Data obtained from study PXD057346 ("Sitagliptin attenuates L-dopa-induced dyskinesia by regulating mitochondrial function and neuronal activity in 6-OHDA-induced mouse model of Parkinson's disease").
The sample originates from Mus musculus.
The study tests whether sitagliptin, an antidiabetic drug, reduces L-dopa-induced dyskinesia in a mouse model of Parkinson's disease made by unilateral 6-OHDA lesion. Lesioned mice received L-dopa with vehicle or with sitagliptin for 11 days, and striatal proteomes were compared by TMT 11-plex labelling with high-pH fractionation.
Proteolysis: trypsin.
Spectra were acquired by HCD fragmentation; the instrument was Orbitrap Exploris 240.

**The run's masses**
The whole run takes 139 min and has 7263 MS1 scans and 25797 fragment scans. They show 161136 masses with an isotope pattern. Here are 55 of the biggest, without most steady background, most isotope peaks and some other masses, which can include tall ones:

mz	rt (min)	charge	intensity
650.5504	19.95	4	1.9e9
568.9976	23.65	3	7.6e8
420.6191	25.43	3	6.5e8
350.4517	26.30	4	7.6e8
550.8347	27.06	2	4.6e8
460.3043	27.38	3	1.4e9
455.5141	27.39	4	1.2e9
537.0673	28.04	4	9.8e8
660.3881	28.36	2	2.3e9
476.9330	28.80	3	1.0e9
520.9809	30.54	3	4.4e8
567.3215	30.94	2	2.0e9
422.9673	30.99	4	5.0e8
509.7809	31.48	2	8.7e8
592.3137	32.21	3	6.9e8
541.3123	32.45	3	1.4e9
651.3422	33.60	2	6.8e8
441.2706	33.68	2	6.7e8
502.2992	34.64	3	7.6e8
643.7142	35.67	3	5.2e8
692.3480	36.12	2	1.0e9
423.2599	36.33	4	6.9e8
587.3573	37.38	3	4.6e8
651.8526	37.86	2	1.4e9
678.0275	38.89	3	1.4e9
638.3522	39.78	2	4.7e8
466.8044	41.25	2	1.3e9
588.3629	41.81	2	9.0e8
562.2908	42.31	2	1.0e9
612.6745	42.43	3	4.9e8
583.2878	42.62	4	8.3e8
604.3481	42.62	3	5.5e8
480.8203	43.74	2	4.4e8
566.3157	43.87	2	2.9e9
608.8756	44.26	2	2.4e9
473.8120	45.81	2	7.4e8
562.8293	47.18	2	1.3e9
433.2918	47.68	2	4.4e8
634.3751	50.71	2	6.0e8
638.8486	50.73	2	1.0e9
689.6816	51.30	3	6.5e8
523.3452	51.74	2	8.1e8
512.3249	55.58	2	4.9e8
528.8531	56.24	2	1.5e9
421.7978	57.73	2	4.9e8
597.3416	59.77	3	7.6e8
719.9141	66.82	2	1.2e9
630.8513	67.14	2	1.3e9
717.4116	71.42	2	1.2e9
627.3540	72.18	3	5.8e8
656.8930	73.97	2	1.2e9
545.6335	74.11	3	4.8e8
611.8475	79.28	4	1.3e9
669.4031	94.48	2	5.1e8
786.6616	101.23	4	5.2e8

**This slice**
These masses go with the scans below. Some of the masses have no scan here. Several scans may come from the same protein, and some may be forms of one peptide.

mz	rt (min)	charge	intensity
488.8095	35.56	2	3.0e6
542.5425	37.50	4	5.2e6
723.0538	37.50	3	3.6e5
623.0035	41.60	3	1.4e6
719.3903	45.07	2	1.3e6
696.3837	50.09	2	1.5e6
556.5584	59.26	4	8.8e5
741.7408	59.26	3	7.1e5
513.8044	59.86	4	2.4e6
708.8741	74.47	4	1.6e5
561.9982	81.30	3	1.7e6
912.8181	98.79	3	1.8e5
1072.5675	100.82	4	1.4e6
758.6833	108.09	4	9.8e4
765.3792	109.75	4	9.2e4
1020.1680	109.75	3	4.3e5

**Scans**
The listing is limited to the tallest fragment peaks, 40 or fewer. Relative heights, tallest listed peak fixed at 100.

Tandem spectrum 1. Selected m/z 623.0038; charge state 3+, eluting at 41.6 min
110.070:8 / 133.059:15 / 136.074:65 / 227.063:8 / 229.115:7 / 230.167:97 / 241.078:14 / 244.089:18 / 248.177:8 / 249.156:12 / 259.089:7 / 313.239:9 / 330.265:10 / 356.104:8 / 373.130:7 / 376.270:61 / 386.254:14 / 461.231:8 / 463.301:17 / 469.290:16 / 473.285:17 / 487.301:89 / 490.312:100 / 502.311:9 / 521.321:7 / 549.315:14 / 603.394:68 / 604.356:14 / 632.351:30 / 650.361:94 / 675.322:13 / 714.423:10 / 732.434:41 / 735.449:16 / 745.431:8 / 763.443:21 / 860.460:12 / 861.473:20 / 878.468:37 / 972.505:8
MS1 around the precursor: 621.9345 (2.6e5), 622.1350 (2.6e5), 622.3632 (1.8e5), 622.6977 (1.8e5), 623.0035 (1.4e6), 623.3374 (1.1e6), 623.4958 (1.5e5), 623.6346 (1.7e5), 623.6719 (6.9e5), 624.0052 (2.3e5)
Fragment annotation:
376.270,y1+ +K[+229.1629]
490.312,y2+ +N
603.394,y3+ +L
732.434,y4+ +E
861.473,y5+ +E
487.301,b2+ +EK[+229.1629]
650.361,b3+ +Y
763.443,b4+ +I
878.468,b5+ +D
473.285,y2-NH3+
714.423,y4-H2O+
972.505,y6-NH3+
469.290,b2-H2O+
632.351,b3-H2O+
745.431,b4-H2O+
860.460,b5-H2O+
735.449,a4+
229.115,internal ID
241.078,internal EE-H2O
244.089,internal DQ
259.089,internal EE
373.130,internal DQE
521.321,internal K[+229.1629]Y
136.074,immonium Y
230.167,cleaved tag
Best match: EK[+229.1629]YIDQEELNK[+229.1629]
Conf.: 0.99

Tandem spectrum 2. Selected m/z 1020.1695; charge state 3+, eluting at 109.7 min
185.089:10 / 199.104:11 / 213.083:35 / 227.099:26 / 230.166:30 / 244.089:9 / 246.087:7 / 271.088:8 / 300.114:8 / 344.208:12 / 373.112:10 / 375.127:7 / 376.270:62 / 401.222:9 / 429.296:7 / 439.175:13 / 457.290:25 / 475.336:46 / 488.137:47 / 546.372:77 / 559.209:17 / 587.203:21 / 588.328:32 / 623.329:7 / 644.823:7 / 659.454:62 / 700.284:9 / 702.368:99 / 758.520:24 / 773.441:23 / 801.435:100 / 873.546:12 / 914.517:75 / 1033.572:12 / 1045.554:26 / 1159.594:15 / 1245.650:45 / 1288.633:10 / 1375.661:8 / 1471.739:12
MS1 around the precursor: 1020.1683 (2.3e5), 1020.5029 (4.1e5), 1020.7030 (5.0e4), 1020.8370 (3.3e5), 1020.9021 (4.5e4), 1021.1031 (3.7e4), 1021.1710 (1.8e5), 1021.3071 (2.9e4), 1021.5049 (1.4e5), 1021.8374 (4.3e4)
Fragment annotation:
376.270,y1+ +K[+229.1629]
475.336,y2+ +V
546.372,y3+ +A
659.454,y4+ +L
758.520,y5+ +V
873.546,y6+ +D
1033.572,y7+ +C[+57.0215]
1245.650,y9+ +PD
623.329,y9++
1471.739,y11+ +PE
344.208,b1+ +[+229.1629]-N
457.290,b2+ +L
588.328,b3+ +M
702.368,b4+ +N
801.435,b5+ +V
914.517,b6+ +L
1045.554,b7+ +M
1159.594,b8+ +N
1288.633,b9+ +E
1375.661,b10+ +S
429.296,a2+
773.441,a5+
185.089,internal SP
199.104,internal PE-CO
213.083,internal PD
227.099,internal PE
244.089,internal NE
246.087,internal MN
300.114,internal SPD
373.112,internal PDC[+57.0215]
375.127,internal MNE
439.175,internal PDPE
488.137,internal PDC[+57.0215]D
587.203,internal PDC[+57.0215]DV
700.284,internal PDC[+57.0215]DVL
230.166,cleaved tag
Best match: [+229.1629]-NLMNVLMNESPDPEPDC[+57.0215]DVLAVK[+229.1629]
Conf.: 0.99

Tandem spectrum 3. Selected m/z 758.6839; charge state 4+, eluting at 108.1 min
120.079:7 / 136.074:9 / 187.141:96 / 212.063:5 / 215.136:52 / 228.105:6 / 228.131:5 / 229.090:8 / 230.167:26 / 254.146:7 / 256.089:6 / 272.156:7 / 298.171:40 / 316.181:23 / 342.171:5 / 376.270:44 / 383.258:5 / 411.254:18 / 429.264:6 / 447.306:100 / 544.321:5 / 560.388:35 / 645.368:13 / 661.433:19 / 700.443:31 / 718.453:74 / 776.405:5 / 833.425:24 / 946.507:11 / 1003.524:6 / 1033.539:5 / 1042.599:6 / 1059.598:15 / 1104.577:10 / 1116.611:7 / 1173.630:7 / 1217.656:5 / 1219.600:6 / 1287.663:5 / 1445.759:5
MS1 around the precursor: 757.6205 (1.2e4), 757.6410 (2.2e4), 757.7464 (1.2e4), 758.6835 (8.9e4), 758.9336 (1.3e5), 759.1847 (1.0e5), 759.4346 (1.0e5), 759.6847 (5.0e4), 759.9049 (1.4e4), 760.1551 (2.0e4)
Fragment annotation:
376.270,y1+ +K[+229.1629]
447.306,y2+ +A
560.388,y3+ +I
661.433,y4+ +T
718.453,y5+ +G
1059.598,y16++
215.136,b2+ +TL
316.181,b3+ +T
429.264,b4+ +I
700.443,y5-H2O+
1042.599,y8-NH3+
298.171,b3-H2O+
411.254,b4-H2O+
187.141,a2+
228.131,internal IN
229.090,internal NN
254.146,internal TGI-H2O
272.156,internal TGI
342.171,internal INN
544.321,internal K[+229.1629]AD
645.368,internal TK[+229.1629]AD
230.167,cleaved tag
Best match: TLTIVDTGIGMTK[+229.1629]ADLINNLGTIAK[+229.1629]
Conf.: 0.45
Also possible: TLTLVDTGIGMTK[+229.1629]ADLINNLGTIAK[+229.1629] (0.45)
Mass alone cannot separate the I and L versions.

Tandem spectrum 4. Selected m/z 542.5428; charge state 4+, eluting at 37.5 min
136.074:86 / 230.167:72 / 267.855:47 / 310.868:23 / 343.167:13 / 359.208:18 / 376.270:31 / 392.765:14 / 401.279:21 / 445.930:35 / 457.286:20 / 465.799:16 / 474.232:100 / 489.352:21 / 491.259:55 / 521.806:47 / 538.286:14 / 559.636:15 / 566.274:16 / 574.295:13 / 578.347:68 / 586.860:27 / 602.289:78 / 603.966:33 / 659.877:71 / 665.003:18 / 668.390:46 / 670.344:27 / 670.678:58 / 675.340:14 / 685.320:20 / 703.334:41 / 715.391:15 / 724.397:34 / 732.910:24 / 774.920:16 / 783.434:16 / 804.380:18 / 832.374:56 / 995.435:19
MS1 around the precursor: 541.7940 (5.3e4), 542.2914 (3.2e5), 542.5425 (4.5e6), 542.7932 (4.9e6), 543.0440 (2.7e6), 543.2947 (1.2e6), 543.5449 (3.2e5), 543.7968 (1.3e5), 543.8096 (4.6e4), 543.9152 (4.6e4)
Fragment annotation:
376.270,y1+ +K[+229.1629]
489.352,y2+ +I
401.279,y4++ +RR
267.855,y4+++
465.799,y5++ +E
310.868,y5+++
586.860,y7++ +LE
668.390,y8++ +Y
445.930,y8+++
732.910,y9++ +E
783.434,y10++ +T
359.208,b1+ +[+229.1629]-E
474.232,b2+ +D
602.289,b3+ +Q
703.334,b4+ +T
832.374,b5+ +E
995.435,b6+ +Y
392.765,y4-NH3++
457.286,y5-NH3++
521.806,y6-NH3++
578.347,y7-NH3++
659.877,y8-NH3++
724.397,y9-NH3++
774.920,y10-NH3++
685.320,b4-H2O+
574.295,a3+
675.340,a4+
804.380,a5+
538.286,p-NH3++++
136.074,immonium Y
230.167,cleaved tag
Best match: [+229.1629]-EDQTEYLEERRIK[+229.1629]
Conf.: 0.99

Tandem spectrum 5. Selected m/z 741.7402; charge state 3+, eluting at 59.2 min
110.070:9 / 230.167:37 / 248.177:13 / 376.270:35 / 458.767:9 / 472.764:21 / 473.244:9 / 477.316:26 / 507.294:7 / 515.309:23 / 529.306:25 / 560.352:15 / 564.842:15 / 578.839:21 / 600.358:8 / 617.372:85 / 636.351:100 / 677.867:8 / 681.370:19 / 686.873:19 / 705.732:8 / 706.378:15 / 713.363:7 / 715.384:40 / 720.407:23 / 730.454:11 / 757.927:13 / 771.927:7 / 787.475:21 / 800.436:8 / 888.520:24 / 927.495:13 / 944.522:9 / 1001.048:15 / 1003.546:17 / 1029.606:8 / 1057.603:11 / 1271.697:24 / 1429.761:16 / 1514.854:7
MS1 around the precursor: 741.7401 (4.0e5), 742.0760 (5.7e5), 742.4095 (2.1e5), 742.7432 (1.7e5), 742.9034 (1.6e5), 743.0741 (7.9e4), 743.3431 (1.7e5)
Fragment annotation:
376.270,y1+ +K[+229.1629]
477.316,y2+ +T
681.370,y4+ +GM[+15.9949]
473.244,b2+ +[+229.1629]-QD
944.522,b6+
472.764,b6++
1057.603,b7+ +I
529.306,b7++
578.839,b8++ +V
1271.697,b9+ +D
636.351,b9++
686.873,b10++ +T
1429.761,b11+ +G
715.384,b11++
771.927,b12++ +I
800.436,b13++ +G
560.352,y3-CH4SO+
617.372,y4-CH4SO+
730.454,y5-CH4SO+
787.475,y6-CH4SO+
888.520,y7-CH4SO+
1003.546,y8-CH4SO+
713.363,b4-NH3+
927.495,b6-NH3+
677.867,b10-H2O++
706.378,b11-H2O++
1029.606,a7+
720.407,p-CH4SO+++
230.167,cleaved tag
Best match: [+229.1629]-QDRTLTIVDTGIGM[+15.9949]TK[+229.1629]
Conf.: 0.99

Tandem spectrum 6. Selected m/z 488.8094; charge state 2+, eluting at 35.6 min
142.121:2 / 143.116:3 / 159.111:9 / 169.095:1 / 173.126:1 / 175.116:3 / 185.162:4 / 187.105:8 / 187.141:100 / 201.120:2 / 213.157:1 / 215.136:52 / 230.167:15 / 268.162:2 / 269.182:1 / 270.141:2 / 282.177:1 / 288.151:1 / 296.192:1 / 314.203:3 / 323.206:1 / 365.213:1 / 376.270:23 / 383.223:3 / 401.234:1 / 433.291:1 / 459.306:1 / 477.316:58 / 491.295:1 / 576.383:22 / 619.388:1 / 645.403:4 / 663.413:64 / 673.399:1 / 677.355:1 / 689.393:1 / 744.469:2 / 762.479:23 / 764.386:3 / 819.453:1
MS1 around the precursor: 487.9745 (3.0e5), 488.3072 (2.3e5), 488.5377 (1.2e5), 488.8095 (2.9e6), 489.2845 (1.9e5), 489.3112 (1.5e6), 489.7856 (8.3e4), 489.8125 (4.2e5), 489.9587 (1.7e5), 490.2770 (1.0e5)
Fragment annotation:
376.270,y1+ +K[+229.1629]
477.316,y2+ +T
576.383,y3+ +V
663.413,y4+ +S
762.479,y5+ +V
215.136,b2+ +TL
314.203,b3+ +V
401.234,b4+ +S
459.306,y2-H2O+
645.403,y4-H2O+
323.206,y4-H2O++
744.469,y5-H2O+
296.192,b3-H2O+
383.223,b4-H2O+
187.141,a2+
159.111,internal VS-CO
169.095,internal VS-H2O
173.126,internal VT-CO
185.162,internal LV-CO
187.105,internal VS
201.120,internal VT
213.157,internal LV
270.141,internal SVT-H2O
288.151,internal SVT
230.167,cleaved tag
Best match: TLVSVTK[+229.1629]
Conf.: 0.99

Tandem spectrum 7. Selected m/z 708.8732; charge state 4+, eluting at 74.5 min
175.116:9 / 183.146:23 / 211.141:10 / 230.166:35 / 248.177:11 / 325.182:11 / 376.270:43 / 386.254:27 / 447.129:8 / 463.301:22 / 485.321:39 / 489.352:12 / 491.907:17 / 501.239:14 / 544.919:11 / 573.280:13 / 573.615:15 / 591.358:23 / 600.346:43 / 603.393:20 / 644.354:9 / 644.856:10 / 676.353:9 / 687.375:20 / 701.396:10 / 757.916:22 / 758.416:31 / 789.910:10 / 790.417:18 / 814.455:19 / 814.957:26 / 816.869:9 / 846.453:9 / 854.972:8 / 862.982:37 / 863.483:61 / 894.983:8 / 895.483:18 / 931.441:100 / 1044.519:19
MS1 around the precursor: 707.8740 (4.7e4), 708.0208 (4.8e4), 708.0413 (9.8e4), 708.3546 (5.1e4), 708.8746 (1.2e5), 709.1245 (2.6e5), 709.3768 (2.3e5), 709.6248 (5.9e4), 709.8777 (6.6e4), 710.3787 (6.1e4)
Fragment annotation:
376.270,y1+ +K[+229.1629]
463.301,y2+ +S
591.358,y3+ +Q
676.353,y9++
789.910,y11++ +NI
846.453,y12++ +L
894.983,y13++ +P
386.254,b2+ +[+229.1629]-GV
485.321,b3+ +V
600.346,b4+ +D
687.375,b5+ +S
931.441,b7+ +ED
1044.519,b8+ +L
644.354,y9-CH4SO++
757.916,y11-CH4SO++
814.455,y12-CH4SO++
862.982,y13-CH4SO++
183.146,internal LP-CO
211.141,internal LP
325.182,internal PLN
447.129,internal DSED
230.166,cleaved tag
644.856,y9-CH4SO++ M+1
758.416,y11-CH4SO++ M+1
790.417,y11++ M+1
814.957,y12-CH4SO++ M+1
863.483,y13-CH4SO++ M+1
Best match: [+229.1629]-GVVDSEDLPLNISREM[+15.9949]LQQSK[+229.1629]
Conf.: 0.99

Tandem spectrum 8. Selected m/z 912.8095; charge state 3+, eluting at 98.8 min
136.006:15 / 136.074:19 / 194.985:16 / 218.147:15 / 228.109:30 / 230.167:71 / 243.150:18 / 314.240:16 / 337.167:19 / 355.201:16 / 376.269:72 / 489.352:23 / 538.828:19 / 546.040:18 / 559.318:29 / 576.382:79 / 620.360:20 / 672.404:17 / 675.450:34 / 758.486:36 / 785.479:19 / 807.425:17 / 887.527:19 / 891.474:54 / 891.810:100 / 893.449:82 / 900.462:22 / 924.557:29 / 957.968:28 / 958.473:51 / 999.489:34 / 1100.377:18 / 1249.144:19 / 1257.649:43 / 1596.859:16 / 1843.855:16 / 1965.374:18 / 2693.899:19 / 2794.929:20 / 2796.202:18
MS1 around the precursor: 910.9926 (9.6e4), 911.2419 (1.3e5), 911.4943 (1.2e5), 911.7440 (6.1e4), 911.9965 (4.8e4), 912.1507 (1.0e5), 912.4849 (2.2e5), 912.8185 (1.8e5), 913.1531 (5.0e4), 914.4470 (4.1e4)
Fragment annotation:
376.269,y1+ +K[+229.1629]
489.352,y2+ +L
576.382,y3+ +S
675.450,y4+ +V
559.318,b3+ +[+229.1629]-LSE
672.404,b4+ +L
785.479,b5+ +L
807.425,b12++
893.449,b14++ +GD
957.968,b15++ +E
758.486,y5-CH4SO+
887.527,y6-CH4SO+
924.557,b6-NH3+
891.474,p-CH4SO+++
136.074,immonium Y
230.167,cleaved tag
891.810,p-CH4SO+++ M+1
958.473,b15++ M+1
Best match: [+229.1629]-LSELLRYYTSASGDEM[+15.9949]VSLK[+229.1629]
Conf.: 0.90

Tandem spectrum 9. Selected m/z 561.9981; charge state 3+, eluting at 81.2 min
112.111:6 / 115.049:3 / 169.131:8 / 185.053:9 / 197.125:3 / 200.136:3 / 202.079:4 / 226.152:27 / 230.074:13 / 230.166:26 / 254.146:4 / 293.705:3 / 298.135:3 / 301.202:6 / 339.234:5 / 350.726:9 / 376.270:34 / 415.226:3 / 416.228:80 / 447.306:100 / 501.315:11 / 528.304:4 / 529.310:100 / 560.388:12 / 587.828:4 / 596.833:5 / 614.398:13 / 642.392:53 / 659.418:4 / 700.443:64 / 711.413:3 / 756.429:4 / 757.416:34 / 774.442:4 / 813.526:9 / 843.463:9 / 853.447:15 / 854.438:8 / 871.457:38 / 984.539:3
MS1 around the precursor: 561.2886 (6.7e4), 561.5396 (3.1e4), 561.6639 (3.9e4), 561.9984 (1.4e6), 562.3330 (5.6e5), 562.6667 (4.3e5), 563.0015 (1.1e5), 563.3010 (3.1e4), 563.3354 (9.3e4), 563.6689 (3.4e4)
Fragment annotation:
376.270,y1+ +K[+229.1629]
447.306,y2+ +A
560.388,y3+ +I
301.202,b1+ +[+229.1629]-A
416.228,b2+ +D
529.310,b3+ +L
642.392,b4+ +I
756.429,b5+ +N
853.447,b6+ +N[-17.0265]
700.443,y5-H2O+
350.726,y5-H2O++
813.526,y6-H2O+
501.315,a3+
614.398,a4+
230.166,cleaved tag
Best match: [+229.1629]-ADLINN[-17.0265]LGTIAK[+229.1629]
Conf.: 0.70
Also possible: [+229.1629]-ADLIN[-17.0265]NLGTIAK[+229.1629] (0.05)
Same sequence; the site is what is uncertain.

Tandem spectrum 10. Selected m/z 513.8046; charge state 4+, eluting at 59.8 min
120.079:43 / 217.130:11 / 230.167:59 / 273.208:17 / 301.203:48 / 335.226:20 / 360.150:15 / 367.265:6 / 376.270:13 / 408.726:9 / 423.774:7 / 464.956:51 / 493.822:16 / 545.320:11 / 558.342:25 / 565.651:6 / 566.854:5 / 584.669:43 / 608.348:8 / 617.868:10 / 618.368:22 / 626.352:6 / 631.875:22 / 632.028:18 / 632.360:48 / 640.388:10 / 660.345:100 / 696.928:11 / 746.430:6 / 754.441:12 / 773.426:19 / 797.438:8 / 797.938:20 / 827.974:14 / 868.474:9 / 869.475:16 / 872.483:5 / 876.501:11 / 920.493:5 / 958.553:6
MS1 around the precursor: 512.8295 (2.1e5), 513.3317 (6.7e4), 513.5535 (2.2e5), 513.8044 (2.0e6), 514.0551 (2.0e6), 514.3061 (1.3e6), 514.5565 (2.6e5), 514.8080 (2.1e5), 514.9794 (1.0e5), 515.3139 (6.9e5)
Fragment annotation:
376.270,y1+ +K[+229.1629]
367.265,y2++ +K[+229.1629]
335.226,y4+++ +NR
566.854,y5++ +E
640.388,y6++ +F
696.928,y7++ +L
464.956,y7+++
754.441,y8++ +D
827.974,y9++ +F
876.501,y10++ +P
584.669,y10+++
301.203,b1+ +[+229.1629]-A
545.320,b3+ +PF
660.345,b4+ +D
773.426,b5+ +L
920.493,b6+ +F
493.822,y4-NH3++
558.342,y5-NH3++
631.875,y6-NH3++
273.208,a1+
360.150,internal PFD
120.079,immonium F
230.167,cleaved tag
Best match: [+229.1629]-APFDLFENRK[+229.1629]K[+229.1629]
Conf.: 0.99

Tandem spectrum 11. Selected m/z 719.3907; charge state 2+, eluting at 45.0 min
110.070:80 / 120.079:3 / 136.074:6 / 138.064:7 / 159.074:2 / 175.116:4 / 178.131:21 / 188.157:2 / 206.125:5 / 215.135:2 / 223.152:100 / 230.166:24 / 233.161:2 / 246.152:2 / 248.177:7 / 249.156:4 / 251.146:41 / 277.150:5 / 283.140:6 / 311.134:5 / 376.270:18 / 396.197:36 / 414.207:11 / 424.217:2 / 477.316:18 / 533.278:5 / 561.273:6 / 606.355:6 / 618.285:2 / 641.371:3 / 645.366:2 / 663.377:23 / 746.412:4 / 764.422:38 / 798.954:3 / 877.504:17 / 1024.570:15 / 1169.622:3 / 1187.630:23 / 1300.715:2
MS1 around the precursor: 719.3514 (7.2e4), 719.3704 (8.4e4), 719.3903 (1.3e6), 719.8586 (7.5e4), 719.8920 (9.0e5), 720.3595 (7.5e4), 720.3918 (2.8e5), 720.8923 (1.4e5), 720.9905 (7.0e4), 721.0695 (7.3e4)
Fragment annotation:
376.270,y1+ +K[+229.1629]
477.316,y2+ +T
606.355,y3+ +E
663.377,y4+ +G
764.422,y5+ +T
877.504,y6+ +I
1024.570,y7+ +F
1187.630,y8+ +Y
1300.715,y9+ +I
251.146,b2+ +HI
414.207,b3+ +Y
561.273,b4+ +F
645.366,y4-H2O+
746.412,y5-H2O+
1169.622,y8-H2O+
396.197,b3-H2O+
223.152,a2+
533.278,a4+
159.074,internal TG
215.135,internal IT
249.156,internal IY-CO
277.150,internal IY
283.140,internal YF-CO
311.134,internal YF
424.217,internal IYF
110.070,immonium H
120.079,immonium F
136.074,immonium Y
230.166,cleaved tag
Best match: HIYFITGETK[+229.1629]
Conf.: 0.99

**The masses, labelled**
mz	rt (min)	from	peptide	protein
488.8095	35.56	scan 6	TLVSVTK[+229.1629]	Hsp90aa1
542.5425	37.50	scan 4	[+229.1629]-EDQTEYLEERRIK[+229.1629]	Hsp90aa1
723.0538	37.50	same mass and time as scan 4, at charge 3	[+229.1629]-EDQTEYLEERRIK[+229.1629]	Hsp90aa1
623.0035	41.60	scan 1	EK[+229.1629]YIDQEELNK[+229.1629]	Hsp90aa1 (or a close relative)
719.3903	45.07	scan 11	HIYFITGETK[+229.1629]	Hsp90aa1
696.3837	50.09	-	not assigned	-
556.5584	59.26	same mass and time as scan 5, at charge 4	[+229.1629]-QDRTLTIVDTGIGM[+15.9949]TK[+229.1629]	Hsp90aa1
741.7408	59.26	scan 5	[+229.1629]-QDRTLTIVDTGIGM[+15.9949]TK[+229.1629]	Hsp90aa1
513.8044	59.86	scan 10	[+229.1629]-APFDLFENRK[+229.1629]K[+229.1629]	Hsp90aa1
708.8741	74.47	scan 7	[+229.1629]-GVVDSEDLPLNISREM[+15.9949]LQQSK[+229.1629]	Hsp90aa1 (or a close relative)
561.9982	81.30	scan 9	[+229.1629]-ADLINN[-17.0265]LGTIAK[+229.1629] (uncertain)	Hsp90aa1 (or a close relative), if the peptide is right
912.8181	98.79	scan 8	[+229.1629]-LSELLRYYTSASGDEM[+15.9949]VSLK[+229.1629]	Hsp90aa1
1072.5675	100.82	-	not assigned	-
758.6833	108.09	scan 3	TLTIVDTGIGMTK[+229.1629]ADLINNLGTIAK[+229.1629] (I or L uncertain)	Hsp90aa1 (or a close relative)
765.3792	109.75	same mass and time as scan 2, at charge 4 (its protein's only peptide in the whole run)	[+229.1629]-NLMNVLMNESPDPEPDC[+57.0215]DVLAVK[+229.1629]	Trappc11 (rests on one peptide)
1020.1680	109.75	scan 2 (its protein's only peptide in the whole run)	[+229.1629]-NLMNVLMNESPDPEPDC[+57.0215]DVLAVK[+229.1629]	Trappc11 (rests on one peptide)

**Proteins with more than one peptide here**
- Scans 1, 3, 4, 5, 6, 7, 8, 10 and 11: 9 peptides of Heat shock protein HSP 90-alpha (Hsp90aa1, P07901). These scans cover residues 85-112, 192-204, 283-293, 348-358, 388-408, 460-479, 491-500 and 541-547 of its 733 residues. 3 of the peptides could also come from a close relative. Scan 9 may belong here too.